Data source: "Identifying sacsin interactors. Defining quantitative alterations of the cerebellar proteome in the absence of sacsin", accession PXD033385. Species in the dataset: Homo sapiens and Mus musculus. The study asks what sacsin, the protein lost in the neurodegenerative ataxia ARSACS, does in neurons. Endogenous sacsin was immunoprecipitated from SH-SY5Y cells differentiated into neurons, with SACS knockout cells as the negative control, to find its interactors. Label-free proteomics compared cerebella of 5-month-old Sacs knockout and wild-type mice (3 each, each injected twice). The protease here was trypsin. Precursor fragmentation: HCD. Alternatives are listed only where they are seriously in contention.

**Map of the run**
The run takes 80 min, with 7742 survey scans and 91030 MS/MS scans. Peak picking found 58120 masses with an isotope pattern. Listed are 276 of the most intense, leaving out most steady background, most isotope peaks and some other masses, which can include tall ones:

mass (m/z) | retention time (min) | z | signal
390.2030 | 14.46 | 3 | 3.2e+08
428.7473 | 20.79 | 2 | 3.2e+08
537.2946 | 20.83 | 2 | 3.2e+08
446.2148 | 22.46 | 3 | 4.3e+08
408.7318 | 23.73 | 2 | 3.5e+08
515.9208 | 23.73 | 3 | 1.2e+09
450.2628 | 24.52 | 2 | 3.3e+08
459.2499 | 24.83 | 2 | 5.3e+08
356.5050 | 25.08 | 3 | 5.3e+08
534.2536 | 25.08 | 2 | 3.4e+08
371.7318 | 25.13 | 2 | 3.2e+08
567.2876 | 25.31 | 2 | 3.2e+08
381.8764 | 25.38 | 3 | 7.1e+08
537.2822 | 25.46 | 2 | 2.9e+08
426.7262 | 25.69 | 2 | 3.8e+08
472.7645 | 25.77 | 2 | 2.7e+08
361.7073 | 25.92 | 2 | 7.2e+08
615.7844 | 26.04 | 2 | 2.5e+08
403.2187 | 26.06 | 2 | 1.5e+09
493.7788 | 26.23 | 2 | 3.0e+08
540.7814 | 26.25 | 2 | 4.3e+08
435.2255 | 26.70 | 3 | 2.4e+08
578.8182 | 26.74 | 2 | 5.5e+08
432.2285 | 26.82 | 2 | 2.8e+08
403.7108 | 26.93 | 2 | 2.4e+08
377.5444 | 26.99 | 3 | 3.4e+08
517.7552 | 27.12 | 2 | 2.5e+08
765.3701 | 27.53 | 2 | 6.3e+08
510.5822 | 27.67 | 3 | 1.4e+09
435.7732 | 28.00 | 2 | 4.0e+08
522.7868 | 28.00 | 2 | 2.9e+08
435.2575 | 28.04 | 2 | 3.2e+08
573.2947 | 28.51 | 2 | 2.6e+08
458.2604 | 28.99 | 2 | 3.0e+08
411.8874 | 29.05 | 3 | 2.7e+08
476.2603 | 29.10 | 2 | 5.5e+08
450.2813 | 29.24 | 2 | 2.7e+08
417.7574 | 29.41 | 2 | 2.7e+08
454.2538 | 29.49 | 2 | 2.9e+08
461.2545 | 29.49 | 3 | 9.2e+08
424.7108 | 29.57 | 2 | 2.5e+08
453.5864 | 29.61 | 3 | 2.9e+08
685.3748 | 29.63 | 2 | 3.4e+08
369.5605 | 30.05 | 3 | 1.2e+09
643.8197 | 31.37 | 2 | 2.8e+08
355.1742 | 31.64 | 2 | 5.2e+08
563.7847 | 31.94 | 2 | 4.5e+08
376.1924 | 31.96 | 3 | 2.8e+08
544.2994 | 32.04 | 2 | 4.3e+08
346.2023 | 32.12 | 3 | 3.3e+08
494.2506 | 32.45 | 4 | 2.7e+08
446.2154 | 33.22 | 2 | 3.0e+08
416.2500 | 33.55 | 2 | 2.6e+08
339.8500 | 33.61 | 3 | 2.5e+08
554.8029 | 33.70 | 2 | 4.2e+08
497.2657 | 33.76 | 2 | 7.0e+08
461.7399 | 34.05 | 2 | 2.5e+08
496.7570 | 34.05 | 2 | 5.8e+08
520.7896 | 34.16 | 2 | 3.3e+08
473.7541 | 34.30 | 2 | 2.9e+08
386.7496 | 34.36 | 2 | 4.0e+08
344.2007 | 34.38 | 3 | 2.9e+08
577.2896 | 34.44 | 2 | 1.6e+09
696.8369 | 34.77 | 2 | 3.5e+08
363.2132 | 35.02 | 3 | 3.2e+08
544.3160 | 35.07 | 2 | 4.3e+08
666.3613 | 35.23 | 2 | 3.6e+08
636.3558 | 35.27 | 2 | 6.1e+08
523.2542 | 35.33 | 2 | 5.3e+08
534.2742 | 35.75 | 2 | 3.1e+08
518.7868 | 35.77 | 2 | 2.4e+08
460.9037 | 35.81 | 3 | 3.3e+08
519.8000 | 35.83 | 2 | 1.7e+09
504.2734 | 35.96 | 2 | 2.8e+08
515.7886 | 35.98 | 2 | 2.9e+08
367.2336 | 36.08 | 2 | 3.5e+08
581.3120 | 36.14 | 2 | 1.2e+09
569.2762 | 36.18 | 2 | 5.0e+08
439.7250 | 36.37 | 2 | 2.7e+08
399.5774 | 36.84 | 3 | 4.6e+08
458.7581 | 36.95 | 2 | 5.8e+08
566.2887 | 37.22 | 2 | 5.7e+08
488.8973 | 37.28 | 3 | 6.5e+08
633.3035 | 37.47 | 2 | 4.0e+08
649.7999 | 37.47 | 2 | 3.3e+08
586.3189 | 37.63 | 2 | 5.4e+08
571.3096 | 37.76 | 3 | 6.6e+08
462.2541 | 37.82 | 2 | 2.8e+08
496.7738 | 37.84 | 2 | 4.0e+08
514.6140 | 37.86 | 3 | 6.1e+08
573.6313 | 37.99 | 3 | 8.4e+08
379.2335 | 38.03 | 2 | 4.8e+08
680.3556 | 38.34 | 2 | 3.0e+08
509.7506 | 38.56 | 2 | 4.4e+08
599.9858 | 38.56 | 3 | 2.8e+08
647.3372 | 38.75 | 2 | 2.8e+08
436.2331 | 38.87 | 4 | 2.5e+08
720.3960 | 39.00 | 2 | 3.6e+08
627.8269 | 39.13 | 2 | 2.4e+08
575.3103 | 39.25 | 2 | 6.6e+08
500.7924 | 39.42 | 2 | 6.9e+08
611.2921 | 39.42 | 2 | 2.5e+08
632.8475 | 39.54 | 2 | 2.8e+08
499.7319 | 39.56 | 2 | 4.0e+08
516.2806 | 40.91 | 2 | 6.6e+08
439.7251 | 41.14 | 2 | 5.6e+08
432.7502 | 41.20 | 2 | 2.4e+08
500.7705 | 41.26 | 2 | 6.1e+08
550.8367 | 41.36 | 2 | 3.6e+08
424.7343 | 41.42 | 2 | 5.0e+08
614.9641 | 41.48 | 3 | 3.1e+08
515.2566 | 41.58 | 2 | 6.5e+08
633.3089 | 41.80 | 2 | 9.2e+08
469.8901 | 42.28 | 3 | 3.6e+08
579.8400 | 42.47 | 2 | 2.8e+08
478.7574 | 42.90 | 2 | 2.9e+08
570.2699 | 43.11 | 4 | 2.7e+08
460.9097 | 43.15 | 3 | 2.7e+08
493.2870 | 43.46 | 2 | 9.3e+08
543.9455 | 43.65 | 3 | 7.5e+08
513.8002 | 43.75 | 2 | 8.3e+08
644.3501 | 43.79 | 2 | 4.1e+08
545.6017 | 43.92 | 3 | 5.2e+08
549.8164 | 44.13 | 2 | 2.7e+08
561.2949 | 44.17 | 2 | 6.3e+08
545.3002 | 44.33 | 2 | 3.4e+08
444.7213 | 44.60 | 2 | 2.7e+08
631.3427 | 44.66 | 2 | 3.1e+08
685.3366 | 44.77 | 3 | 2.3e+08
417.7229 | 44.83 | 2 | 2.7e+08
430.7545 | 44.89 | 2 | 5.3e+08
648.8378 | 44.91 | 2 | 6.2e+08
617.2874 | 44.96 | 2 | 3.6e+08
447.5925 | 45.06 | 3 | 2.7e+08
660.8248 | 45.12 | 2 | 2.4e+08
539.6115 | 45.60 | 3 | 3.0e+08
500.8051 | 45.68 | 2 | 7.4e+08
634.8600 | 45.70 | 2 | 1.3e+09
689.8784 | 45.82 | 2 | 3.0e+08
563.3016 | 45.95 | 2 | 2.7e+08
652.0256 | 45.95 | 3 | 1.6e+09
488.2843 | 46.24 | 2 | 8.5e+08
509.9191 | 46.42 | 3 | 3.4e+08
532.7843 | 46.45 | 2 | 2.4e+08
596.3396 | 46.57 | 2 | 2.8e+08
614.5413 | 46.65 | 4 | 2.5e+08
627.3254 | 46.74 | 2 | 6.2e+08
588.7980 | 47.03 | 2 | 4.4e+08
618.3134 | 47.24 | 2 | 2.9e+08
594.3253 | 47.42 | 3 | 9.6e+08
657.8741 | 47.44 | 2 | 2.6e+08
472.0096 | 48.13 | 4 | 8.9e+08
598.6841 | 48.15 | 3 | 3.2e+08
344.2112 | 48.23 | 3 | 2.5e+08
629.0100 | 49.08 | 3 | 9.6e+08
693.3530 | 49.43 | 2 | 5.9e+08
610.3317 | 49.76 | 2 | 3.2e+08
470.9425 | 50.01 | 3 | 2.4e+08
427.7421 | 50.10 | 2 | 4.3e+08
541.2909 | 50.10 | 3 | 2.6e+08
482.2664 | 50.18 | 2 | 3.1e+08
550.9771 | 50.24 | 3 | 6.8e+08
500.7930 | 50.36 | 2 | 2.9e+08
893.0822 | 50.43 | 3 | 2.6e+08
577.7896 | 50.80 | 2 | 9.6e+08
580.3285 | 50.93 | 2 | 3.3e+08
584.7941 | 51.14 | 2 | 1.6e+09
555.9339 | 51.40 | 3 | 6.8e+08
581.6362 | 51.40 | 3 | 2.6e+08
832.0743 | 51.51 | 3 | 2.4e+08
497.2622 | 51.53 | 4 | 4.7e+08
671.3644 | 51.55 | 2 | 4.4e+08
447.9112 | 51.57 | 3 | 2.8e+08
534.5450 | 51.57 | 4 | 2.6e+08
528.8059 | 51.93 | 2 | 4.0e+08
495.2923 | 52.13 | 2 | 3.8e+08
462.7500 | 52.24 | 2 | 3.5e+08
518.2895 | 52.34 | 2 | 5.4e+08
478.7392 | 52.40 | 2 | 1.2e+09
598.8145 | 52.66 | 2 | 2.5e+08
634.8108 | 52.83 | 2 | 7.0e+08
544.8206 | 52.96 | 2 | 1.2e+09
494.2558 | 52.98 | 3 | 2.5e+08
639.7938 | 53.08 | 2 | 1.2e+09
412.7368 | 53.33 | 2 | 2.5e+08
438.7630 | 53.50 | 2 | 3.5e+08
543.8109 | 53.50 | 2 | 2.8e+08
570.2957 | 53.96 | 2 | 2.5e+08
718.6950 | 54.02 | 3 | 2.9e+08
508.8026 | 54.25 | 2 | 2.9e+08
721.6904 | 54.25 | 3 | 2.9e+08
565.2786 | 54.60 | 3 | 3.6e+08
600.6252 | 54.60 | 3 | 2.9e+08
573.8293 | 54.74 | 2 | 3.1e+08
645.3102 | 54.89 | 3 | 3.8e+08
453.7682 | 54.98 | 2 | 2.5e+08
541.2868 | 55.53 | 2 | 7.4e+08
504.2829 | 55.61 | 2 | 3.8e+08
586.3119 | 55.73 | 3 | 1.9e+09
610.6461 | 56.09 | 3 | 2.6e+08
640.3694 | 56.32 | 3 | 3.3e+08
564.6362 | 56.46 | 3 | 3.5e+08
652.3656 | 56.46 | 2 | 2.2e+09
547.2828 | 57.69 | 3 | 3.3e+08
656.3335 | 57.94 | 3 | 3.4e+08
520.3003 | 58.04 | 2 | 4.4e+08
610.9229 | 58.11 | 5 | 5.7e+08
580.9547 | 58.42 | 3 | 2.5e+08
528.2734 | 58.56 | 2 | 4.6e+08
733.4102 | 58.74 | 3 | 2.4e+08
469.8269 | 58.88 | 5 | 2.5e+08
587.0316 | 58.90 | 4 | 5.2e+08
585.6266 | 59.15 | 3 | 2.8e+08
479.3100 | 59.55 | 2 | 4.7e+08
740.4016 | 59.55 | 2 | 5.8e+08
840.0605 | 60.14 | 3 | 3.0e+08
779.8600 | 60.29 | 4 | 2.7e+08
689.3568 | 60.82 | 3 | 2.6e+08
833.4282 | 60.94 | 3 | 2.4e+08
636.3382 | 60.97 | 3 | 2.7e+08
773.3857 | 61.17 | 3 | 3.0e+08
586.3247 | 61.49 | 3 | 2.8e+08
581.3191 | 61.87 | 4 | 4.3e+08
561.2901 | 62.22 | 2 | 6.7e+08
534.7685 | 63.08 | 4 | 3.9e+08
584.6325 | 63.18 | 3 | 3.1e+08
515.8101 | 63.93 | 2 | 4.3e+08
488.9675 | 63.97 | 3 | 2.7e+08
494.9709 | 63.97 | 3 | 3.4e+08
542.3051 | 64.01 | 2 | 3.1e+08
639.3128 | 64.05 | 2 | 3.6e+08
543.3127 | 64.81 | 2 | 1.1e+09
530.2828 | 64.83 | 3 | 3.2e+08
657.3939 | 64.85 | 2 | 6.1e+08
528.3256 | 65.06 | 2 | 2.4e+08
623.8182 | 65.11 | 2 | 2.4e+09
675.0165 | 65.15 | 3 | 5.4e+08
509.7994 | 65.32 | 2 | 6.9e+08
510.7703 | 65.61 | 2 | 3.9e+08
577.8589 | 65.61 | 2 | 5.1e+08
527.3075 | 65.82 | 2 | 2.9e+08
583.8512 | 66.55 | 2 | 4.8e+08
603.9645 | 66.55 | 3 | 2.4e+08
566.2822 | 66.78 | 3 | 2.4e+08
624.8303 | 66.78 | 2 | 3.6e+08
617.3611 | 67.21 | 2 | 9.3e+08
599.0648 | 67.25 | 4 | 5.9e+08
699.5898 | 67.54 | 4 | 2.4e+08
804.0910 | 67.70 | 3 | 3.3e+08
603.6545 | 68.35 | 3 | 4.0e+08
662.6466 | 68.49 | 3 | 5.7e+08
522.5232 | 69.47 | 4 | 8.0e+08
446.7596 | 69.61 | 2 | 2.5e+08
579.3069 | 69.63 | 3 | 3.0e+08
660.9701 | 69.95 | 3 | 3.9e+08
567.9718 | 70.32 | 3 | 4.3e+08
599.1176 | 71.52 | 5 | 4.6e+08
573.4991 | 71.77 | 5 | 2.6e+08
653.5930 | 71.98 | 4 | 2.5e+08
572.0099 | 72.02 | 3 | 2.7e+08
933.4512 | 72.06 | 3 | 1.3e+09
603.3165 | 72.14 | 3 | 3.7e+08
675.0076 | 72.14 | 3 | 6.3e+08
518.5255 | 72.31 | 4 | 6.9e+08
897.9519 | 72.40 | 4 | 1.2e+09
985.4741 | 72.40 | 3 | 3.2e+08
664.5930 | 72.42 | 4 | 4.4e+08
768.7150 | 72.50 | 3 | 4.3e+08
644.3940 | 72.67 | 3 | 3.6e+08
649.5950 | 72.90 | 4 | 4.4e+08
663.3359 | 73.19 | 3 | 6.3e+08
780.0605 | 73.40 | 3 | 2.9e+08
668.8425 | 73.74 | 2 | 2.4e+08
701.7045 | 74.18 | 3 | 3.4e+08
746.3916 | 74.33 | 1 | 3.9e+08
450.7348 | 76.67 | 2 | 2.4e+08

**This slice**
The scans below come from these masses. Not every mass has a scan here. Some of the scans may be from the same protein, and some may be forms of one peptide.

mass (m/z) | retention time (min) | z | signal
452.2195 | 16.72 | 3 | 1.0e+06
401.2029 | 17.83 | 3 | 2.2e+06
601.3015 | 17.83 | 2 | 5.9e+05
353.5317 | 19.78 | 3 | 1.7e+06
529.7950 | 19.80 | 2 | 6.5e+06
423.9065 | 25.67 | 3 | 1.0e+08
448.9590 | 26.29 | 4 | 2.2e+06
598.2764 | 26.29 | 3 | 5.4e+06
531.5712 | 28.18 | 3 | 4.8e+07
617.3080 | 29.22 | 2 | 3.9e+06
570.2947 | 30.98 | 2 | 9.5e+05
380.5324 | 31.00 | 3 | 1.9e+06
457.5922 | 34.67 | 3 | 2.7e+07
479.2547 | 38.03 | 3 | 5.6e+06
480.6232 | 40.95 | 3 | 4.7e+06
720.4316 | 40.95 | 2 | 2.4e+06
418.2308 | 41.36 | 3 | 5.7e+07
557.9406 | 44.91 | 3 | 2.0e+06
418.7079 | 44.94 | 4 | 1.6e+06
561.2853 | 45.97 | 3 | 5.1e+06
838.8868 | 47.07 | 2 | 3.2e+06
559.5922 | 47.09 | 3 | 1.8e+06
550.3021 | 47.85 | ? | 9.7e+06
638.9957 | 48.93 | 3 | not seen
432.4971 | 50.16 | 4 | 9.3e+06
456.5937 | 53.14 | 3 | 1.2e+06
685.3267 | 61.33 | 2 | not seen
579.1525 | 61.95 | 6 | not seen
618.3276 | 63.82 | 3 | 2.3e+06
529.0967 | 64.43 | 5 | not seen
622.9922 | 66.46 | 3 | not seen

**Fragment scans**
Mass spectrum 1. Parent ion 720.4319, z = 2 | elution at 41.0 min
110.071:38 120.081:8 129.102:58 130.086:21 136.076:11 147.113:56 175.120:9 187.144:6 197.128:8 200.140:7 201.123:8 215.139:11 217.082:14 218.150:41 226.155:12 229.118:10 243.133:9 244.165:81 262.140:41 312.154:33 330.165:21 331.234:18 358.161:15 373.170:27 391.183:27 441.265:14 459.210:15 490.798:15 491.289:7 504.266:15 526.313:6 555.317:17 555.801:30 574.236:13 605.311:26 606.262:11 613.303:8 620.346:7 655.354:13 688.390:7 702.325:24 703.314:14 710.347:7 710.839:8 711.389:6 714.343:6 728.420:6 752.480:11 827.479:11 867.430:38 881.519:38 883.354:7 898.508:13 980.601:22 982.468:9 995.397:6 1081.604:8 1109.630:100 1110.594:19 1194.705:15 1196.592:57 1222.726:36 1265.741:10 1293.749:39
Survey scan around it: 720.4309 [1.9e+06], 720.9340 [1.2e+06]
Peaks accounted for:
- y1, 147.113
- y2, 218.150
- y3, 331.234
- y6, 688.390
- b4, 526.313
- b6, 752.480
- b7, 881.519
- b7²⁺, 441.265
- b8, 980.601
- b8²⁺, 490.798
- b9, 1109.630
- b9²⁺, 555.317
- b10, 1222.726
- b11, 1293.749
- y1-H2O, 129.102
- y1-NH3, 130.086
- y2-H2O, 200.140
- y2-NH3, 201.123
- EVE internal, 358.161
Best candidate: LRQQLIEVEIAK
Chance of being right: 99%
Protein: Microtubule cross-linking factor 3 (Mtcl3, Q6NZL0)

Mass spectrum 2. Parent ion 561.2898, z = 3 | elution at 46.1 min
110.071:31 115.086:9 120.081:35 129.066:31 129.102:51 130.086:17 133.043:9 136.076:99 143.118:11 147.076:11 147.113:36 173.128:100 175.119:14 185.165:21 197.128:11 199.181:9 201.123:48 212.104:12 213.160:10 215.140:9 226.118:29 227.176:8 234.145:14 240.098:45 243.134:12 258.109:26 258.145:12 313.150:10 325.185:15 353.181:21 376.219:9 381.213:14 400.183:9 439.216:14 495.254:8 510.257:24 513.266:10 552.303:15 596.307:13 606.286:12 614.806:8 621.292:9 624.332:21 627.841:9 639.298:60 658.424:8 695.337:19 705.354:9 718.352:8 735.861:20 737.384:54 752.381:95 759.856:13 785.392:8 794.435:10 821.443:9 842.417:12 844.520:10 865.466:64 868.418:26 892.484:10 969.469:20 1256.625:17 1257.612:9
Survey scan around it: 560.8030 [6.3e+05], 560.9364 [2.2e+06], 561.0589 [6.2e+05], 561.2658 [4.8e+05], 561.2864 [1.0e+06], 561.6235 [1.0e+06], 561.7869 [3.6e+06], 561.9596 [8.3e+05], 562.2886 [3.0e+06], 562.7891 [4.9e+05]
Peaks accounted for:
- y1, 147.113
- y3, 439.216
- y4, 552.303
- y6, 737.384
- y7, 868.418
- y8, 969.469
- y11, 1256.625
- b2, 201.123
- b5, 513.266
- y1-H2O, 129.102
- y1-NH3, 130.086
- y2-H2O, 258.145
- b5-H2O, 495.254
- a2, 173.128
- PQS internal, 313.150
- VPQ internal, 325.185
- PQSS internal, 400.183
- imm(Y), 136.076
Best candidate: TVPQSSLTMGQLYEK
Chance of being right: 90%
Protein: Gamma-aminobutyric acid receptor-associated protein-like 2 (Gabarapl2, P60521)

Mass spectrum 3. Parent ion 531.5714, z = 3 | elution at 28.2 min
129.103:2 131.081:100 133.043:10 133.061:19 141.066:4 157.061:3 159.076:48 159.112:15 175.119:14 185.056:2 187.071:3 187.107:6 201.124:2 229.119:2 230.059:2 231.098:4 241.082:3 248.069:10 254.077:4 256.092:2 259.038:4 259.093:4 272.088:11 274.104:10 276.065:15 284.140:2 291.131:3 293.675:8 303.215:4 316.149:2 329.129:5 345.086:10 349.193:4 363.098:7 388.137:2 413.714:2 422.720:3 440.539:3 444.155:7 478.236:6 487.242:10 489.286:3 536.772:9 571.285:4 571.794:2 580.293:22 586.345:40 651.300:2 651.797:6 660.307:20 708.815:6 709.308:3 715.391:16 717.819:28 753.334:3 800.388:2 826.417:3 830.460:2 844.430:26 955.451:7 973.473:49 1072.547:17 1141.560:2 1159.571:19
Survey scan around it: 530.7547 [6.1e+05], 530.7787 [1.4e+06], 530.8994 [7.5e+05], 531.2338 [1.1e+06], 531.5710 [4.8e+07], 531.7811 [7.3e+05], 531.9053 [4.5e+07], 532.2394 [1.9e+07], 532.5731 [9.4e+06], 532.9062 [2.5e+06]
Peaks accounted for:
- y1, 175.119
- y2, 303.215
- y3, 489.286
- y4, 586.345
- y4²⁺, 293.675
- y5, 715.391
- y6, 844.430
- y6²⁺, 422.720
- y7, 973.473
- y7²⁺, 487.242
- y8, 1072.547
- y8²⁺, 536.772
- y9, 1159.571
- y9²⁺, 580.293
- y10²⁺, 660.307
- y10³⁺, 440.539
- y11²⁺, 717.819
- y12²⁺, 753.334
- b2, 159.076
- b3, 274.104
- y5-H2O²⁺, 349.193
- y6-H2O, 826.417
- y6-H2O²⁺, 413.714
- y7-H2O, 955.451
- y7-H2O²⁺, 478.236
- y9-H2O, 1141.560
- y9-H2O²⁺, 571.285
- y10-H2O²⁺, 651.300
- y10-NH3²⁺, 651.797
- y11-H2O²⁺, 708.815
- y11-NH3²⁺, 709.308
- b2-H2O, 141.066
- b3-H2O, 256.092
- a2, 131.081
- SV-CO internal, 159.112
- AD internal, 187.071
- SV internal, 187.107
- VE-CO internal, 201.124
- VE internal, 229.119
- C(cam)S-H2O internal, 230.059
- EE-CO internal, 231.098
- EE-H2O internal, 241.082
- C(cam)S internal, 248.069
- EE internal, 259.093
- DC(cam) internal, 276.065
- PW internal, 284.140
- SVE internal, 316.149
- DC(cam)S-H2O internal, 345.086
- DC(cam)S internal, 363.098
- EEE internal, 388.137
- imm(C(cam)), 133.043
Best candidate: SADC(cam)SVEEEPWKR
Chance of being right: 99%
Protein: Excitatory amino acid transporter 2 (Slc1a2, P43006)

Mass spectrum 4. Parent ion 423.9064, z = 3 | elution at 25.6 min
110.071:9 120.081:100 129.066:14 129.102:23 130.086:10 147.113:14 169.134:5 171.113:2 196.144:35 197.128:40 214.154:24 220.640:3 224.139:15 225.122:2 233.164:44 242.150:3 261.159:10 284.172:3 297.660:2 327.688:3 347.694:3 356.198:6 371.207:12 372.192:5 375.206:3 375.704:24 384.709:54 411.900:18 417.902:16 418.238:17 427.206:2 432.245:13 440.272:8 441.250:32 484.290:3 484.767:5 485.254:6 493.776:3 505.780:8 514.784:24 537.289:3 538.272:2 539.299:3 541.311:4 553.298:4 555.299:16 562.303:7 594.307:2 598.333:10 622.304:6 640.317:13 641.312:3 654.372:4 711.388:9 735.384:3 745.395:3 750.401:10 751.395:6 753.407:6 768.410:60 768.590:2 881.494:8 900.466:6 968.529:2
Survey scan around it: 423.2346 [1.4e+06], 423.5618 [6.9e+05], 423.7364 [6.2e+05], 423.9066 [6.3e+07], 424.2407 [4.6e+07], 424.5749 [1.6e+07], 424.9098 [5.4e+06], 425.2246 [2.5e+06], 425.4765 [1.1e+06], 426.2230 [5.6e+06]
Peaks accounted for:
- y1, 147.113
- y2, 284.172
- y3, 440.272
- y3²⁺, 220.640
- y4, 555.299
- y5, 654.372
- y5²⁺, 327.688
- y6, 711.388
- y6²⁺, 356.198
- y7, 768.410
- y7²⁺, 384.709
- y8, 881.494
- y8²⁺, 441.250
- y9²⁺, 514.784
- b2, 242.150
- b9²⁺, 493.776
- b10²⁺, 562.303
- y1-H2O, 129.102
- y1-NH3, 130.086
- y4-H2O, 537.289
- y4-NH3, 538.272
- y7-H2O, 750.401
- y7-H2O²⁺, 375.704
- y8-H2O²⁺, 432.245
- y9-H2O²⁺, 505.780
- b2-H2O, 224.139
- b2-NH3, 225.122
- b3-H2O, 371.207
- b3-NH3, 372.192
- b4-H2O, 484.290
- b5-H2O, 541.311
- b6-H2O, 598.333
- b9-H2O, 968.529
- b9-H2O²⁺, 484.767
- b10-H2O²⁺, 553.298
- a2, 214.154
- precursor-H2O³⁺, 417.902
- LG internal, 171.113
- LF-CO internal, 233.164
- LF internal, 261.159
- imm(H), 110.071
- imm(F), 120.081
- precursor-H2O³⁺ 13C, 418.238
Best candidate: QLFLGGVDRHK
Chance of being right: 50%
Close rivals: QIFLGGVDRHK, 50%
Protein: ADP/ATP translocase 1 (Slc25a4, P48962)

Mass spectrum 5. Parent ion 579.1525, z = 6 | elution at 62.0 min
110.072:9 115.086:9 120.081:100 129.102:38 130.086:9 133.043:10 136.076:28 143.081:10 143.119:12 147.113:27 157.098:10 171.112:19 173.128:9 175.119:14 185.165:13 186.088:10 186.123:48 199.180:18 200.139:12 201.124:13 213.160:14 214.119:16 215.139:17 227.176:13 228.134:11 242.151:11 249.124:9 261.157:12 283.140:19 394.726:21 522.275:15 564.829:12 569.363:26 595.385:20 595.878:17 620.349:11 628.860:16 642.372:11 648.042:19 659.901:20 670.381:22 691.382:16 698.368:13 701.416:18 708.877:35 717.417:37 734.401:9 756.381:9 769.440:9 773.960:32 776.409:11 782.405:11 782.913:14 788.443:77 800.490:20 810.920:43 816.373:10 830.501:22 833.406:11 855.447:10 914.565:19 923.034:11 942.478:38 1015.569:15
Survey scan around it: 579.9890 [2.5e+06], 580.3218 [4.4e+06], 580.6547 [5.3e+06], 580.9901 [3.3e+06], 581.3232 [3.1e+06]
Peaks accounted for:
- y1, 147.113
- y10²⁺, 595.385
- y11²⁺, 659.901
- y12²⁺, 717.417
- y13²⁺, 773.960
- y14²⁺, 830.501
- y16²⁺, 923.034
- y17³⁺, 648.042
- b6, 670.381
- b7, 769.440
- y1-H2O, 129.102
- y1-NH3, 130.086
- b14-NH3²⁺, 756.381
- b16-NH3²⁺, 833.406
Best candidate: KIGELEVGQMENISPGQIIDEPIRPVNIPRK
Chance of being right: 90%
Protein: Unconventional myosin-Va (Myo5a, Q99104)

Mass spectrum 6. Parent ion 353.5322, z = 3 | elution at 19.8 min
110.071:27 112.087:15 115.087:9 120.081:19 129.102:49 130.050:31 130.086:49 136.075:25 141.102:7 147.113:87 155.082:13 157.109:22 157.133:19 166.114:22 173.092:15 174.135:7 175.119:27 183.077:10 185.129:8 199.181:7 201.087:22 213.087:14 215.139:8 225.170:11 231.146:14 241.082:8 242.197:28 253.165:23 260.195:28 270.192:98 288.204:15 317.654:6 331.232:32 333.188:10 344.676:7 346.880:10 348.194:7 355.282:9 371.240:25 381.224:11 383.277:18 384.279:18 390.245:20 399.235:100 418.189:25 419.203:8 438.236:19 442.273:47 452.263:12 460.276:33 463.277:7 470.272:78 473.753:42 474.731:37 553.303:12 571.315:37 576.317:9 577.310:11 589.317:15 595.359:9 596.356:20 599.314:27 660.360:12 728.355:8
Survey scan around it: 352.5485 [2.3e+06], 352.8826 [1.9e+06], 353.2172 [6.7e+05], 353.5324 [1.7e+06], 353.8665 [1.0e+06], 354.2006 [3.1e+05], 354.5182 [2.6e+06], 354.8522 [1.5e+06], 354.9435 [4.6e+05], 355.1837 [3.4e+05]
Peaks accounted for:
- y1, 147.113
- y2, 260.195
- y3, 331.232
- y4, 460.276
- y5, 589.317
- y6, 660.360
- b2, 270.192
- b3, 399.235
- b4, 470.272
- b5, 599.314
- b6, 728.355
- y1-H2O, 129.102
- y1-NH3, 130.086
- b2-NH3, 253.165
- b3-H2O, 381.224
- b4-H2O, 452.263
- a2, 242.197
- a3, 371.240
- a4, 442.273
- a5, 571.315
- AI-CO internal, 157.133
- EA-CO internal, 173.092
- EA-H2O internal, 183.077
- AI internal, 185.129
- EA internal, 201.087
- imm(R-NH3), 112.087
Best candidate: RIEAEEAIK
Chance of being right: 99%
Protein: ELAV-like protein 3 (Elavl3, Q60900) (or a close relative)

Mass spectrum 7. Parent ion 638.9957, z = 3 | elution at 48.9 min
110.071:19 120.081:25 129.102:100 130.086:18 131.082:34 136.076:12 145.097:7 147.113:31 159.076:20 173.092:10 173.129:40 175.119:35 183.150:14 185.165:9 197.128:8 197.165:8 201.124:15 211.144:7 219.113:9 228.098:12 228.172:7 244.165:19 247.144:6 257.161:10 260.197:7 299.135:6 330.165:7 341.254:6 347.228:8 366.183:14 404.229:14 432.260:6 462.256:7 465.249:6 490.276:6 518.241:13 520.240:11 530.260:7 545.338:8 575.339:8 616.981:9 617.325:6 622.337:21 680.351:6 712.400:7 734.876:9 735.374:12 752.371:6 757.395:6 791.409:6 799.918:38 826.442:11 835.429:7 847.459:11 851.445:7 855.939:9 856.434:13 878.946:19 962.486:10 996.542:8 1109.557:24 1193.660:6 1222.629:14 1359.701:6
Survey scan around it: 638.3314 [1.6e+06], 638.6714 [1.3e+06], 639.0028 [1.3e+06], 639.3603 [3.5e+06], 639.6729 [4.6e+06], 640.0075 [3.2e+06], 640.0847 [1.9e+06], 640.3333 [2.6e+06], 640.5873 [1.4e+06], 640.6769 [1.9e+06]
Peaks accounted for:
- y1, 175.119
- y4, 432.260
- y5, 545.338
- y8, 847.459
- y9, 962.486
- y10, 1109.557
- y11, 1222.629
- y12, 1359.701
- y12²⁺, 680.351
- y15²⁺, 799.918
- y17²⁺, 878.946
- b2, 159.076
- b17²⁺, 835.429
- y15-NH3²⁺, 791.409
- y16-H2O²⁺, 826.442
- b3-H2O, 228.098
- b4-H2O, 299.135
- a2, 131.082
- PAAHL internal, 490.276
- imm(H), 110.071
- imm(F), 120.081
Best candidate: SASAPAAHLFDSSQLVSAR
Chance of being right: 99%
Protein: Junction-mediating and -regulatory protein (Jmy, Q9QXM1)

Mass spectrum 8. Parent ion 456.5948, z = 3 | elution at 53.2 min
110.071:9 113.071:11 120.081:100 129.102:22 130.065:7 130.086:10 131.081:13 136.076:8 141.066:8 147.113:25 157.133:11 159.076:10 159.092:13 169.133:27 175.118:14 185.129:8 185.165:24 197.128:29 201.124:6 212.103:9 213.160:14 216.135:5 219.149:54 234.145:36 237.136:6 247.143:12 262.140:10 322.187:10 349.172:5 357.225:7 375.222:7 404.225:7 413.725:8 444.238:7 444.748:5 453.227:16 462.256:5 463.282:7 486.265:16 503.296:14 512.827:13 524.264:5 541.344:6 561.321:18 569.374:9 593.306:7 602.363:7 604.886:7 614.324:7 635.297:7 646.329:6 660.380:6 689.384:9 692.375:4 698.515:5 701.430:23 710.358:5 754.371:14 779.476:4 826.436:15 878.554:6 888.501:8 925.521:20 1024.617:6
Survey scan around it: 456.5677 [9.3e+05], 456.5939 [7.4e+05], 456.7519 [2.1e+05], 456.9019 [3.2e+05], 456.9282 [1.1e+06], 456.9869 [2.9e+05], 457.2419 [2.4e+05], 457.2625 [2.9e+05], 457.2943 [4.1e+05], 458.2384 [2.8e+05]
Peaks accounted for:
- y1, 147.113
- y2, 234.145
- y3, 349.172
- y4, 462.256
- y6, 689.384
- y7, 826.436
- y7²⁺, 413.725
- y8, 925.521
- y10²⁺, 561.321
- b2, 247.143
- y1-H2O, 129.102
- y1-NH3, 130.086
- y2-H2O, 216.135
- b8-H2O, 888.501
- a2, 219.149
- PV-CO internal, 169.133
- PV internal, 197.128
- VH internal, 237.136
- PVVHNL internal, 660.380
- imm(H), 110.071
- imm(F), 120.081
Best candidate: VFPVVHNLLDSK
Chance of being right: 99%
Protein: Neurofibromin (Nf1, Q04690)

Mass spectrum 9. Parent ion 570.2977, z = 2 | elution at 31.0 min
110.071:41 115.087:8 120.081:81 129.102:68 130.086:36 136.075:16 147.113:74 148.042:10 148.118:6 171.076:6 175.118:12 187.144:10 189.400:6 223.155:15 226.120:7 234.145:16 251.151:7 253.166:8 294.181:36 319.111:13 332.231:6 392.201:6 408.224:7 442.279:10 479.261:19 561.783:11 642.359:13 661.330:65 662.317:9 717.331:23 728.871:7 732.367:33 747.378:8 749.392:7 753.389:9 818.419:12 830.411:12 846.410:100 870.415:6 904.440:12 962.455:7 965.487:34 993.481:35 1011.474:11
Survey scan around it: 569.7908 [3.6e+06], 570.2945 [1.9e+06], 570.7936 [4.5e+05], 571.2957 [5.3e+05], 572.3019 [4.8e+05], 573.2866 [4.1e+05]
Peaks accounted for:
- y1, 147.113
- y2, 294.181
- y3, 408.224
- y4, 479.261
- b5, 661.330
- b6, 732.367
- b7, 846.410
- b8, 993.481
- y1-H2O, 129.102
- y1-NH3, 130.086
- b2-NH3, 253.166
- a7, 818.419
- a8, 965.487
- precursor-NH3²⁺, 561.783
- imm(F), 120.081
Best candidate: IREFDANFK
Chance of being right: 98%
Protein: Large ribosomal subunit protein mL45 (Mrpl45, Q9D0Q7)

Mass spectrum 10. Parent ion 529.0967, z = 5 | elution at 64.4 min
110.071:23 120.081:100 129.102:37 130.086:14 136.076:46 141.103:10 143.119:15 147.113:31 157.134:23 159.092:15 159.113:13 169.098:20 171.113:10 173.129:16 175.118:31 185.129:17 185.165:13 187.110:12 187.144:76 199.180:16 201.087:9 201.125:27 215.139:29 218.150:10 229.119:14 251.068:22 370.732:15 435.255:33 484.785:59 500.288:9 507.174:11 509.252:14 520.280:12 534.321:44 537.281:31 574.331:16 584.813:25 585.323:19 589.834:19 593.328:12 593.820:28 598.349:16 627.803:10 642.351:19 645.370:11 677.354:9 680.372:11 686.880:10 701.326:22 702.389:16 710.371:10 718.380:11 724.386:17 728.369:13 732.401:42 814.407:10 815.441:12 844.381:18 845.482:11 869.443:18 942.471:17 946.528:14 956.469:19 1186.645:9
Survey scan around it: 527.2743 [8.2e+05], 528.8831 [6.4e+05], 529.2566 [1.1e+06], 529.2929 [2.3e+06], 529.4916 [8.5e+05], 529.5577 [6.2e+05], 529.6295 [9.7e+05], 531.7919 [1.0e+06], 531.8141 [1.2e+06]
Peaks accounted for:
- y1, 175.118
- y6²⁺, 370.732
- y7²⁺, 435.255
- y8²⁺, 484.785
- y9²⁺, 534.321
- y10²⁺, 598.349
- b6, 702.389
- b9²⁺, 537.281
- b10, 1186.645
- b10²⁺, 593.820
- b11²⁺, 642.351
- y10-NH3²⁺, 589.834
- b2-NH3²⁺, 120.081
- b10-H2O²⁺, 584.813
- imm(H), 110.071
- imm(Y), 136.076
Best candidate: VRAFLDFHSLPYQVVEVNPVRR
Chance of being right: 90%
Protein: Prostaglandin E synthase 2 (Ptges2, Q8BWM0)

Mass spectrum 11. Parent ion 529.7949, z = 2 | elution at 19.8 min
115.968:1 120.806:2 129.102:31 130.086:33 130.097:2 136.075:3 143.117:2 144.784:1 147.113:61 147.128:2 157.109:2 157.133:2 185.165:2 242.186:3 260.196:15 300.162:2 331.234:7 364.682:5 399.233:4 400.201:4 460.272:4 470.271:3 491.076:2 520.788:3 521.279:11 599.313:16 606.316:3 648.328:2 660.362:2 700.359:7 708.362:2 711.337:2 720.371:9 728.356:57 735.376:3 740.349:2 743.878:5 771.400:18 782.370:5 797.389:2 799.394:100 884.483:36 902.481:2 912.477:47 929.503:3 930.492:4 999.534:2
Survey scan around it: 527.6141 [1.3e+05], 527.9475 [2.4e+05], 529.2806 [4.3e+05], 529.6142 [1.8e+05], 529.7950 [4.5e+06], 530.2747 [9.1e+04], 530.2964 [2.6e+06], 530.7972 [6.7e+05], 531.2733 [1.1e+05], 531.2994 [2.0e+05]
Same neutral mass as scan 6, at another charge and at about the same time. Shared peaks include scan 6's b4, b5, b6, y1, y2, y3, y4 and y6.
Peaks accounted for:
- y1, 147.113
- y2, 260.196
- y3, 331.234
- y4, 460.272
- y6, 660.362
- y8, 902.481
- b3, 399.233
- b4, 470.271
- b5, 599.313
- b5²⁺, 300.162
- b6, 728.356
- b6²⁺, 364.682
- b7, 799.394
- b7²⁺, 400.201
- b8, 912.477
- y1-H2O, 129.102
- y1-NH3, 130.086
- y2-H2O, 242.186
- b7-NH3, 782.370
- a6, 700.359
- a7, 771.400
- a8, 884.483
- precursor-H2O²⁺, 520.788
- precursor-NH3²⁺, 521.279
Best candidate: RIEAEEAIK
Chance of being right: 99%
Protein: ELAV-like protein 3 (Elavl3, Q60900) (or a close relative)

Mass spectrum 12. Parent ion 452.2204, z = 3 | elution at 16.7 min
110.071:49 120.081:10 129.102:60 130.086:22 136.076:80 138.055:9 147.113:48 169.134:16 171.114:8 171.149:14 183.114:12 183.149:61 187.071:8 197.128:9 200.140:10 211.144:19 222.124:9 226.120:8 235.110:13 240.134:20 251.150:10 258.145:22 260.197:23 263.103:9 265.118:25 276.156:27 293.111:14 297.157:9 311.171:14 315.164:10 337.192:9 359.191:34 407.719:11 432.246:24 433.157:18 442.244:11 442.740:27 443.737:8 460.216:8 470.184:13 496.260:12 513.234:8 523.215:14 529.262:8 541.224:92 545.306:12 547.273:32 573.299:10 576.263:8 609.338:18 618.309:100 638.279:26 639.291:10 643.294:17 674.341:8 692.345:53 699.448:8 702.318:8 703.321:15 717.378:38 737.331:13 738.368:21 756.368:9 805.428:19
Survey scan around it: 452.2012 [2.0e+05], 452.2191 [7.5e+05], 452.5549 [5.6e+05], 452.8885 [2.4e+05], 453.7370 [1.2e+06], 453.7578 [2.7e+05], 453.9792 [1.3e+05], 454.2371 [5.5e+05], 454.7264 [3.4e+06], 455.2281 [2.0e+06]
Peaks accounted for:
- y1, 147.113
- y2, 276.156
- y4, 432.246
- y5, 547.273
- y6, 618.309
- y7, 717.378
- y7²⁺, 359.191
- y8²⁺, 407.719
- b2, 240.134
- b4, 470.184
- b5, 541.224
- b6, 638.279
- y1-H2O, 129.102
- y1-NH3, 130.086
- y2-H2O, 258.145
- y5-H2O, 529.262
- b2-H2O, 222.124
- b5-H2O, 523.215
- a5, 513.234
Best candidate: (pyro)-EKDDAPVADGVEK
Chance of being right: 70%
Protein: Neuromodulin (Gap43, P06837), if the peptide is right

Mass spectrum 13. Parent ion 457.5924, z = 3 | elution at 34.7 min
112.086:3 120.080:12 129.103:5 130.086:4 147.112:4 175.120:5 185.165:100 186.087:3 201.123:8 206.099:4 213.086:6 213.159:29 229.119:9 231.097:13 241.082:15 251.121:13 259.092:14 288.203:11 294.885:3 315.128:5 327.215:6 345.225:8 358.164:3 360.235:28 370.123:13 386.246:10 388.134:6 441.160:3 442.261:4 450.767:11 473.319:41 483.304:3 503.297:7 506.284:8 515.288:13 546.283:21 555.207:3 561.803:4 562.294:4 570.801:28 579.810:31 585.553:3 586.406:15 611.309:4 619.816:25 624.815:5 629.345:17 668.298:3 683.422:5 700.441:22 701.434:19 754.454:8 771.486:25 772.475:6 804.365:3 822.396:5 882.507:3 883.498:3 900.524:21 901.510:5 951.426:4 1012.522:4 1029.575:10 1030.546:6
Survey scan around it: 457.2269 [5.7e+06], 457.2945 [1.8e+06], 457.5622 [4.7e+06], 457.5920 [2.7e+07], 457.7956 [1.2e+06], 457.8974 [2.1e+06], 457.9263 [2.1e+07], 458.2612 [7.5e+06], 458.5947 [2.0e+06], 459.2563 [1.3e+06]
Peaks accounted for:
- y1, 147.112
- y3, 360.235
- y4, 473.319
- y5, 586.406
- y6, 700.441
- y7, 771.486
- y7²⁺, 386.246
- y8, 900.524
- y8²⁺, 450.767
- y9, 1029.575
- y9²⁺, 515.288
- y10²⁺, 579.810
- y11²⁺, 629.345
- b2, 213.159
- y1-H2O, 129.103
- y1-NH3, 130.086
- y6-NH3, 683.422
- y7-NH3, 754.454
- y8-H2O, 882.507
- y8-NH3, 883.498
- y8-NH3²⁺, 442.261
- y9-H2O²⁺, 506.284
- y10-H2O²⁺, 570.801
- a2, 185.165
- AN internal, 186.087
- VE-CO internal, 201.123
- VE internal, 229.119
- EE-CO internal, 231.097
- EE-H2O internal, 241.082
- EE internal, 259.092
- EAN internal, 315.128
- LGR internal, 327.215
- VEE internal, 358.164
- EEE-H2O internal, 370.123
- EEE internal, 388.134
- imm(R-NH3), 112.086
Best candidate: LVEEEANILGRK
Chance of being right: 99%
Protein: Microtubule cross-linking factor 3 (Mtcl3, Q6NZL0) (or a close relative)

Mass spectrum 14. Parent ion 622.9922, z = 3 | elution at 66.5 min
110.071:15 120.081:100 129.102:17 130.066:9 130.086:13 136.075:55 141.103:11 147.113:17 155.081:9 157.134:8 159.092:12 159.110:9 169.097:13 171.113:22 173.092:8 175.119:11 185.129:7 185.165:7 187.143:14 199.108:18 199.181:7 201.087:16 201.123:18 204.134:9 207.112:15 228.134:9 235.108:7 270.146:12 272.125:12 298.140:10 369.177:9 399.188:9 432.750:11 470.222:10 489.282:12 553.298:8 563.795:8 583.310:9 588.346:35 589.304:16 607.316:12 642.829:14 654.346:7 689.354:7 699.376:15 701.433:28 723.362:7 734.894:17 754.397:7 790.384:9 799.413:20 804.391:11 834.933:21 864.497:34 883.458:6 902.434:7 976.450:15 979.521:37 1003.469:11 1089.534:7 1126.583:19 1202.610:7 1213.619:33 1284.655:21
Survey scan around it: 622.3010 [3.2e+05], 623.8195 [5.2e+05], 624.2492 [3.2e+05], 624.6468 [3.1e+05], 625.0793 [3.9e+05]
Peaks accounted for:
- y1, 147.113
- y2, 204.134
- y4, 489.282
- y5, 588.346
- y6, 701.433
- y7, 864.497
- y7²⁺, 432.750
- y8, 979.521
- y9, 1126.583
- y9²⁺, 563.795
- y10, 1213.619
- y10²⁺, 607.316
- y11, 1284.655
- y11²⁺, 642.829
- y12²⁺, 699.376
- y13²⁺, 734.894
- y14²⁺, 799.413
- y15²⁺, 834.933
- y16²⁺, 883.458
- b2, 199.108
- b3, 270.146
- b4, 399.188
- b5, 470.222
- b6, 583.310
- b7, 654.346
- b10, 1003.469
- y1-H2O, 129.102
- y1-NH3, 130.086
- b8-H2O, 723.362
- a2, 171.113
- PA-CO internal, 141.103
- AL-CO internal, 157.134
- PA internal, 169.097
- AE-CO internal, 173.092
- AL internal, 185.129
- AE internal, 201.087
- SF-CO internal, 207.112
- SF internal, 235.108
- AEA internal, 272.125
- PAE internal, 298.140
- PAEA internal, 369.177
- PAEALA internal, 553.298
- imm(F), 120.081
- imm(Y), 136.075
Best candidate: TPAEALASFDYIVREGK
Chance of being right: 99%
Protein: Prostaglandin E synthase 2 (Ptges2, Q8BWM0)

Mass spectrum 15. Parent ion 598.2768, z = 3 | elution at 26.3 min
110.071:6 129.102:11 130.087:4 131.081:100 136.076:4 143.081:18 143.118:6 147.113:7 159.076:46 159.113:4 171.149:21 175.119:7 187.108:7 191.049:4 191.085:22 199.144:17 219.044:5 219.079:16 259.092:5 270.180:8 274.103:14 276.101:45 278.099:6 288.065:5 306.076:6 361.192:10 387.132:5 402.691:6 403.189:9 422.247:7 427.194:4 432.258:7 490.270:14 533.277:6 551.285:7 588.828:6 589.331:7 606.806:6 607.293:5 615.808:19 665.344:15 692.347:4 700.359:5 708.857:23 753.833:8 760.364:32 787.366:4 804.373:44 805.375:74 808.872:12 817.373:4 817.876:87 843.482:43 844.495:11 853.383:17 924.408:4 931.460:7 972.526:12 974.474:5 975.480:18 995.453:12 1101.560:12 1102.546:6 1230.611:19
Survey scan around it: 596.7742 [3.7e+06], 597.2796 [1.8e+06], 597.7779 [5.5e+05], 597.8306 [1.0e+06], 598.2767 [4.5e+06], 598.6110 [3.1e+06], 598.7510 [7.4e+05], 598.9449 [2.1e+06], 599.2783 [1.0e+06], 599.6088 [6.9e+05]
Compared with scan 3, this peptide measures about 200.12 Da heavier. The peaks in common include scan 3's b2 and b3. Shifted by that mass, divided by the ion's charge: scan 3's y10²⁺ to 760.364 (y12²⁺ here), y11²⁺ to 817.876 (y13²⁺ here).
Peaks accounted for:
- y1, 147.113
- y3, 432.258
- y6, 843.482
- y6²⁺, 422.247
- y7, 972.526
- y8, 1101.560
- y8²⁺, 551.285
- y9, 1230.611
- y9²⁺, 615.808
- y10²⁺, 665.344
- y11²⁺, 708.857
- y12²⁺, 760.364
- y13²⁺, 817.876
- b2, 159.076
- b3, 274.103
- y1-H2O, 129.102
- y1-NH3, 130.087
- y9-H2O²⁺, 606.806
- y9-NH3²⁺, 607.293
- y13-H2O²⁺, 808.872
- a2, 131.081
- SV-CO internal, 159.113
- SV internal, 187.108
- CS internal, 191.049
- DC internal, 219.044
- EE internal, 259.092
- DCS-H2O internal, 288.065
- DCS internal, 306.076
Best candidate: SADCSVEEEPWKREK
Chance of being right: 99%
Protein: Excitatory amino acid transporter 2 (Slc1a2, P43006)

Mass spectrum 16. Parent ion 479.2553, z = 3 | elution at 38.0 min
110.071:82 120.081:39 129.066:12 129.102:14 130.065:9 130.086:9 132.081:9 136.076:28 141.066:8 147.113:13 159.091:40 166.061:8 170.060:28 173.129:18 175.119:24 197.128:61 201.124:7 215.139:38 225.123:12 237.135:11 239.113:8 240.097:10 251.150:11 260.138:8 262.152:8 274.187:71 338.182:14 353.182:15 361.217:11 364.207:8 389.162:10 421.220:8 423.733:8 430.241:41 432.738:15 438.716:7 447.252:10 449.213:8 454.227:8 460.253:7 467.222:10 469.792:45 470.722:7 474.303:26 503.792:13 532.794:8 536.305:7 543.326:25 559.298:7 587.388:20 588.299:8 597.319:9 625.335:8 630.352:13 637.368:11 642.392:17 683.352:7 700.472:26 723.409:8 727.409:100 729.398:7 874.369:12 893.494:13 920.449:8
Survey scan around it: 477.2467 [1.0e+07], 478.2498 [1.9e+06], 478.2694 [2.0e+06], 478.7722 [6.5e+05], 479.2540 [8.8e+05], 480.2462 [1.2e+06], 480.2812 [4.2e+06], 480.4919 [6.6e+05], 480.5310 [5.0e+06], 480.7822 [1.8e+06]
Peaks accounted for:
- y1, 175.119
- y4, 430.241
- y5, 543.326
- y6, 642.392
- y9, 893.494
- y9²⁺, 447.252
- y10²⁺, 503.792
- y12²⁺, 625.335
- imm(H), 110.071
- imm(W), 159.091
Best candidate: WNELGGHVIPTGR
Chance of being right: 90%
Protein: Polyphosphoinositide phosphatase (Fig4, Q91WF7)

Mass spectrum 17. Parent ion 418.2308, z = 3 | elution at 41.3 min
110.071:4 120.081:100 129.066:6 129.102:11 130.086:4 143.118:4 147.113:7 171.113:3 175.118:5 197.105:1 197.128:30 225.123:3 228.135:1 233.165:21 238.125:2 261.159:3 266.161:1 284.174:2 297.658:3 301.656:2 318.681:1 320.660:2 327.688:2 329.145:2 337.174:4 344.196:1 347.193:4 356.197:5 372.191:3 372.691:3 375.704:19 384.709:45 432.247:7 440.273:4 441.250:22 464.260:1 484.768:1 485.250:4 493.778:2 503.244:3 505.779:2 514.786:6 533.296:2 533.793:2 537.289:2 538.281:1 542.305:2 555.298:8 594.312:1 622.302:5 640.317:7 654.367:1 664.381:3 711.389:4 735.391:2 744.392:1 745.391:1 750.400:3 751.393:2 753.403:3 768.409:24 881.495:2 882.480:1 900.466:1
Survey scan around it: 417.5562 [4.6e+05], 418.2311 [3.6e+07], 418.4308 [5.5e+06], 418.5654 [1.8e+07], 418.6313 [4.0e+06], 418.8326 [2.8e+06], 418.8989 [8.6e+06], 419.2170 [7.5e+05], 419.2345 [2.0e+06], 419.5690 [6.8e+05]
Peaks accounted for:
- y1, 147.113
- y2, 284.174
- y3, 440.273
- y4, 555.298
- y5, 654.367
- y5²⁺, 327.688
- y6, 711.389
- y6²⁺, 356.197
- y7, 768.409
- y7²⁺, 384.709
- y8, 881.495
- y8²⁺, 441.250
- y9²⁺, 514.786
- b2, 225.123
- b3, 372.191
- y1-H2O, 129.102
- y1-NH3, 130.086
- y2-H2O, 266.161
- y4-H2O, 537.289
- y5-H2O²⁺, 318.681
- y6-H2O²⁺, 347.193
- y7-H2O, 750.400
- y7-H2O²⁺, 375.704
- y8-H2O²⁺, 432.247
- y9-H2O²⁺, 505.779
- a2, 197.128
- a3, 344.196
- LG-CO internal, 143.118
- LG internal, 171.113
- LGG internal, 228.135
- LF-CO internal, 233.165
- LF internal, 261.159
- GGVD internal, 329.145
- imm(H), 110.071
- imm(F), 120.081
Best candidate: (pyro)-QLFLGGVDRHK
Chance of being right: 50%
Close rivals: (pyro)-QIFLGGVDRHK, 50%
Protein: ADP/ATP translocase 1 (Slc25a4, P48962)

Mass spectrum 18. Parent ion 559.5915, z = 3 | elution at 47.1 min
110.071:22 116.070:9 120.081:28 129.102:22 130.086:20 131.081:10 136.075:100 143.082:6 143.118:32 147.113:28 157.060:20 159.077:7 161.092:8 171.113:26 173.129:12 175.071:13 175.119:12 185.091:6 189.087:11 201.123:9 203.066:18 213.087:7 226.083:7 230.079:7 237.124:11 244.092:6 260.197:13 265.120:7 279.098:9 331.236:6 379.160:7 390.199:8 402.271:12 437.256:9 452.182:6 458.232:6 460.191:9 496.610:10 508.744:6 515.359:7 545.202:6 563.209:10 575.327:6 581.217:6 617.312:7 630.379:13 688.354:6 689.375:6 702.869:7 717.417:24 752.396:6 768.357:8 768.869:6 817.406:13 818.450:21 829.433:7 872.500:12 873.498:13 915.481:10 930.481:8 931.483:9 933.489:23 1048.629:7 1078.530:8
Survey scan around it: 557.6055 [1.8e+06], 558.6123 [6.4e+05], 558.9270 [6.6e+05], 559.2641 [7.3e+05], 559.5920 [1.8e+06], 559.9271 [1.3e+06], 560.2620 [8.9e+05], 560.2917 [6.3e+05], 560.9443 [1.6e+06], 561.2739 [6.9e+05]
Peaks accounted for:
- y1, 147.113
- y2, 260.197
- y3, 331.236
- y4, 402.271
- y5, 515.359
- y6, 630.379
- y7, 717.417
- y8, 818.450
- y9, 933.489
- b2, 203.066
- b6, 581.217
- y1-H2O, 129.102
- y1-NH3, 130.086
- y9-H2O, 915.481
- y10-H2O, 1078.530
- b6-H2O, 563.209
- a2, 175.071
- AA internal, 143.082
- TS-CO internal, 161.092
- TS internal, 189.087
- DGG internal, 230.079
- YT-CO internal, 237.124
- YT internal, 265.120
- YD internal, 279.098
- GGYT internal, 379.160
- imm(Y), 136.075
Best candidate: SDGGYTYDTSDLAAIK
Chance of being right: 99%
Protein: Arginine--tRNA ligase, cytoplasmic (Rars1, Q9D0I9)

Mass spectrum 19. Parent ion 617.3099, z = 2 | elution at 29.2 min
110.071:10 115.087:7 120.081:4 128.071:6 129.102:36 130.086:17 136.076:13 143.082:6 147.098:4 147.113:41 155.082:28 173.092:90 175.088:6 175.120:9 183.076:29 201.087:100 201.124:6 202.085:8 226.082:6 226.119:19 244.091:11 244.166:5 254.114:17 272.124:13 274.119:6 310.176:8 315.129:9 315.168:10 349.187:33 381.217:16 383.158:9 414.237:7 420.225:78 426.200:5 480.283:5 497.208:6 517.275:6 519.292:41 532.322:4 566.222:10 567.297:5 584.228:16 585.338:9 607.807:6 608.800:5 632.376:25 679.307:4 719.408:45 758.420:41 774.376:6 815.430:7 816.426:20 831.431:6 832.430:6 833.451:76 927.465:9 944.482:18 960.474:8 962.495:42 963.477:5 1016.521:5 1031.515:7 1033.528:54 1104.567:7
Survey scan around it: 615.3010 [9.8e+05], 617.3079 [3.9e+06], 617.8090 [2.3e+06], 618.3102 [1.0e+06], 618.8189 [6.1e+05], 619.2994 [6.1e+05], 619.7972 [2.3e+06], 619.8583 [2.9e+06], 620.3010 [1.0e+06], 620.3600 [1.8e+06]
Peaks accounted for:
- y1, 175.120
- y6, 833.451
- y7, 962.495
- y8, 1033.528
- y9, 1104.567
- b2, 201.087
- b3, 272.124
- y6-NH3, 816.426
- y7-H2O, 944.482
- b2-H2O, 183.076
- b3-H2O, 254.114
- b4-H2O, 383.158
- a2, 173.092
- precursor-NH3²⁺, 608.800
- AA-CO internal, 115.087
- AA internal, 143.082
Best candidate: EAAERAM(ox)RQR
Chance of being right: 98%
Protein: DNA replication licensing factor MCM2 (MCM2, P49736, Homo sapiens)

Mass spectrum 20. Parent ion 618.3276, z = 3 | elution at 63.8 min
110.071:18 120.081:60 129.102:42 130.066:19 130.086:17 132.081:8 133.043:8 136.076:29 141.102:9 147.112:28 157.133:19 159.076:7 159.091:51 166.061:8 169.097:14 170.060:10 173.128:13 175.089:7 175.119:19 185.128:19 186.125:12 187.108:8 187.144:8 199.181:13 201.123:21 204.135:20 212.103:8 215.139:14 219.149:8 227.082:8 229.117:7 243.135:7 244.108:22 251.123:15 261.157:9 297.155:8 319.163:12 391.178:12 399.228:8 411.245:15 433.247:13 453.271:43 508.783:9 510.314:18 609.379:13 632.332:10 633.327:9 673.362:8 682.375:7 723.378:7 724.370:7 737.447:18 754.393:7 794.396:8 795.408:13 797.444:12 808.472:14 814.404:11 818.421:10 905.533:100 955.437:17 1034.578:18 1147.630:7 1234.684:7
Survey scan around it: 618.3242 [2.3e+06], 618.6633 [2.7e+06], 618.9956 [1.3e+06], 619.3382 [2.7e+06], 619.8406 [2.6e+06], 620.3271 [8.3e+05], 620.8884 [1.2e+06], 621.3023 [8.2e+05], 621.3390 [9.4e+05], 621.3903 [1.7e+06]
Peaks accounted for:
- y1, 175.119
- y3, 411.245
- y4, 510.314
- y5, 609.379
- y6, 737.447
- y7, 808.472
- y8, 905.533
- y8²⁺, 453.271
- y9, 1034.578
- y11, 1234.684
- y12²⁺, 682.375
- b2, 244.108
- b3, 391.178
- y9-H2O²⁺, 508.783
- y12-H2O²⁺, 673.362
- y13-NH3²⁺, 723.378
- PA-CO internal, 141.102
- PA internal, 169.097
- SL-CO internal, 173.128
- SL internal, 201.123
- LE-CO internal, 215.139
- VE internal, 229.117
- LE internal, 243.135
- PAQ internal, 297.155
- imm(H), 110.071
- imm(F), 120.081
- imm(W), 159.091
Best candidate: WGFVESLEPAQVVHVR
Chance of being right: 99%
Protein: Large ribosomal subunit protein mL45 (Mrpl45, Q9D0Q7)

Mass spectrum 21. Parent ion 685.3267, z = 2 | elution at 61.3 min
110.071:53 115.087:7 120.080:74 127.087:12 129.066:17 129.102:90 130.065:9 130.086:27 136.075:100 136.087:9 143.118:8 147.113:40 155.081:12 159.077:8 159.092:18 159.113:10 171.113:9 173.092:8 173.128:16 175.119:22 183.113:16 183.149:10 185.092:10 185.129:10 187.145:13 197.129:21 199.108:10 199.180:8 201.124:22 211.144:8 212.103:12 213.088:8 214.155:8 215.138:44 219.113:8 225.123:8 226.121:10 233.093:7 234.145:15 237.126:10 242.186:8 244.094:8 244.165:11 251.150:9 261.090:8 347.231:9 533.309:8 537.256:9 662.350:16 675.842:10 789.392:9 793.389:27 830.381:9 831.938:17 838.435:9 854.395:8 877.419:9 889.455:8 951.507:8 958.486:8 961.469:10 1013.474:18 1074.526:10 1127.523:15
Peaks accounted for:
- y1, 147.113
- y2, 234.145
- y3, 347.231
- y4, 533.309
- y5, 662.350
- y6, 793.389
- y8, 1013.474
- y9, 1127.523
- y1-H2O, 129.102
- y1-NH3, 130.086
- b2-H2O, 225.123
- a2, 215.138
- imm(Y), 136.075
- imm(W), 159.092
Best candidate: ELNGYMEWISK
Chance of being right: 99%
Protein: Voltage-dependent P/Q-type calcium channel subunit alpha-1A (Cacna1a, P97445)

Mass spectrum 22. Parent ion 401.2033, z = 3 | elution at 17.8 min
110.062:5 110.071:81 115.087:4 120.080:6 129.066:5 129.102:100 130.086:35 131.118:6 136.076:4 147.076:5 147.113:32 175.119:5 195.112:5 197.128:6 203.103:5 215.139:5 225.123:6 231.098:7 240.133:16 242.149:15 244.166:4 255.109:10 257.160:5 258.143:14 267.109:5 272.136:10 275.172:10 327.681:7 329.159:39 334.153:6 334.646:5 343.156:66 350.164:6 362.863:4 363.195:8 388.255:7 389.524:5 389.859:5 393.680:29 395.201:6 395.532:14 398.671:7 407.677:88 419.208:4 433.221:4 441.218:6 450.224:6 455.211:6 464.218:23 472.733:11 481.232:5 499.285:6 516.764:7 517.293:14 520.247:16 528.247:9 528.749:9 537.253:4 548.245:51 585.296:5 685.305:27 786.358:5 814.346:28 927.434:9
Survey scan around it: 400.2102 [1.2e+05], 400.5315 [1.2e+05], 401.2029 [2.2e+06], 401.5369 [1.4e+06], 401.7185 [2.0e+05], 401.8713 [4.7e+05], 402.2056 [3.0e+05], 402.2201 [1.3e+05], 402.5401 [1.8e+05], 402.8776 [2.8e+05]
Peaks accounted for:
- y1, 147.113
- y2, 275.172
- y3, 388.255
- y4, 517.293
- y5²⁺, 327.681
- y8³⁺, 362.863
- b2, 272.136
- b4, 548.245
- b5, 685.305
- b5²⁺, 343.156
- b6, 814.346
- b6²⁺, 407.677
- b7, 927.434
- b7²⁺, 464.218
- b8²⁺, 528.247
- y1-H2O, 129.102
- y1-NH3, 130.086
- y2-H2O, 257.160
- y2-NH3, 258.143
- y4-H2O, 499.285
- b2-NH3, 255.109
- b5-H2O²⁺, 334.153
- b5-NH3²⁺, 334.646
- b6-H2O²⁺, 398.671
- b7-H2O²⁺, 455.211
- a4, 520.247
- precursor-H2O³⁺, 395.201
- precursor-NH3³⁺, 395.532
- LQ internal, 242.149
- EH internal, 267.109
- RFE internal, 433.221
- imm(H), 110.071
- imm(F), 120.080
- b8²⁺ 13C, 528.749
Best candidate: DRFEHELQK
Chance of being right: 99%
Protein: Microtubule cross-linking factor 3 (Mtcl3, Q6NZL0)

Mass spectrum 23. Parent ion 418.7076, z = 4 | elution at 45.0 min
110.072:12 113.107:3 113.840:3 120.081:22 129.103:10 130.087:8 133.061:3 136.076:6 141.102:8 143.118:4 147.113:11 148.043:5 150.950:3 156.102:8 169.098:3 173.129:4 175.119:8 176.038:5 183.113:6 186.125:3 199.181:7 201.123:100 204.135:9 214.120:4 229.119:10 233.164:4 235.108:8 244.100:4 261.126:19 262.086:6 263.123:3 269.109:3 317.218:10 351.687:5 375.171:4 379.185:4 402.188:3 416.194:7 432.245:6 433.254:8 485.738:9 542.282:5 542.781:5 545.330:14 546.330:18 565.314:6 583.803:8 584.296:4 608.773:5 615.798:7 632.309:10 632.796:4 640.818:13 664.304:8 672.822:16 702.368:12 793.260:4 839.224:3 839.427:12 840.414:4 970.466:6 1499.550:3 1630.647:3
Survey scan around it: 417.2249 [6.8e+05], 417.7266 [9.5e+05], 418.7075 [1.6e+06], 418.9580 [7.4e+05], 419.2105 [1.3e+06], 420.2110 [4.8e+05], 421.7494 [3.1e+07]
Peaks accounted for:
- y1, 147.113
- y4, 565.314
- y5, 702.368
- y5²⁺, 351.687
- y6, 839.427
- y7²⁺, 485.738
- y8²⁺, 542.282
- y9²⁺, 615.798
- y10²⁺, 672.822
- b2, 229.119
- y1-H2O, 129.103
- y1-NH3, 130.087
- y3-NH3, 433.254
- y9-CH4SO²⁺, 583.803
- y10-CH4SO²⁺, 640.818
- y10-NH3²⁺, 664.304
- a2, 201.123
- VN-CO internal, 186.125
- VN internal, 214.120
- M(ox)L internal, 261.126
- NM(ox) internal, 262.086
- MH internal, 269.109
- NM(ox)L internal, 375.171
- imm(H), 110.072
- imm(F), 120.081
- y8²⁺ 13C, 542.781
Best candidate: DIVNM(ox)LMHHDRFK
Chance of being right: 99%
Protein: Glycogen phosphorylase, muscle form (Pygm, Q9WUB3) (or a close relative)

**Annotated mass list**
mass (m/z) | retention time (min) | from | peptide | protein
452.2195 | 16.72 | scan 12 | (pyro)-EKDDAPVADGVEK (uncertain) | Gap43, if the peptide is right
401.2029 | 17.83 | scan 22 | DRFEHELQK | Mtcl3
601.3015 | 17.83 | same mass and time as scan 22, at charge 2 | DRFEHELQK | Mtcl3
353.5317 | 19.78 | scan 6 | RIEAEEAIK | Elavl3 (or a close relative)
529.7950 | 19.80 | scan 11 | RIEAEEAIK | Elavl3 (or a close relative)
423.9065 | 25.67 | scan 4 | QLFLGGVDRHK (I or L uncertain) | Slc25a4
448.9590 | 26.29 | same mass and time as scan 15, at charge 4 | SADCSVEEEPWKREK | Slc1a2
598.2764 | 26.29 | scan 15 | SADCSVEEEPWKREK | Slc1a2
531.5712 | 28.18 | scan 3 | SADC(cam)SVEEEPWKR | Slc1a2
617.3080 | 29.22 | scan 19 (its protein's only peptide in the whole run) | EAAERAM(ox)RQR | MCM2 (rests on one peptide)
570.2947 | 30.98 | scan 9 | IREFDANFK | Mrpl45
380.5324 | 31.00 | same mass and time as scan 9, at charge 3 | IREFDANFK | Mrpl45
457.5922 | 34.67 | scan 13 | LVEEEANILGRK | Mtcl3 (or a close relative)
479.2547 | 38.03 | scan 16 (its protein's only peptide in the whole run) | WNELGGHVIPTGR | Fig4 (rests on one peptide)
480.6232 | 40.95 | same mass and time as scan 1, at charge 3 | LRQQLIEVEIAK | Mtcl3
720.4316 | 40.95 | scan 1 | LRQQLIEVEIAK | Mtcl3
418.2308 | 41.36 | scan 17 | (pyro)-QLFLGGVDRHK (I or L uncertain) | Slc25a4
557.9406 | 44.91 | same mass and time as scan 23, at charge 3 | DIVNM(ox)LMHHDRFK | Pygm (or a close relative)
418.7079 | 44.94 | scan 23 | DIVNM(ox)LMHHDRFK | Pygm (or a close relative)
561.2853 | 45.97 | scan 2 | TVPQSSLTMGQLYEK | Gabarapl2
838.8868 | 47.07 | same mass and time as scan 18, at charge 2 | SDGGYTYDTSDLAAIK | Rars1
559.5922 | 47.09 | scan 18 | SDGGYTYDTSDLAAIK | Rars1
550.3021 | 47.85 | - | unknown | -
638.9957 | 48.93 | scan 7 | SASAPAAHLFDSSQLVSAR | Jmy
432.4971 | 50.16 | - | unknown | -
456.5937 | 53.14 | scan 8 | VFPVVHNLLDSK | Nf1
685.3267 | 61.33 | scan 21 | ELNGYMEWISK | Cacna1a
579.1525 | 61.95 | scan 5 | KIGELEVGQMENISPGQIIDEPIRPVNIPRK | Myo5a
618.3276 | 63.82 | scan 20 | WGFVESLEPAQVVHVR | Mrpl45
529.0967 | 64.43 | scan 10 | VRAFLDFHSLPYQVVEVNPVRR | Ptges2
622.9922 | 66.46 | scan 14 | TPAEALASFDYIVREGK | Ptges2

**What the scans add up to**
- Scans 1, 13 and 22: 3 peptides of Microtubule cross-linking factor 3 (Mtcl3, Q6NZL0). These scans cover residues 470-481, 549-557 and 591-602 of its 945 residues. 1 of the peptides could also come from a close relative.
- Scans 3 and 15: 2 peptides of Excitatory amino acid transporter 2 (Slc1a2, P43006). These scans cover residues 558-572 of its 572 residues.
- Scans 9 and 20: 2 peptides of Large ribosomal subunit protein mL45 (Mrpl45, Q9D0Q7). These scans cover residues 125-133 and 183-198 of its 306 residues.
- Scans 10 and 14: 2 peptides of Prostaglandin E synthase 2 (Ptges2, Q8BWM0). These scans cover residues 115-136 and 252-268 of its 384 residues.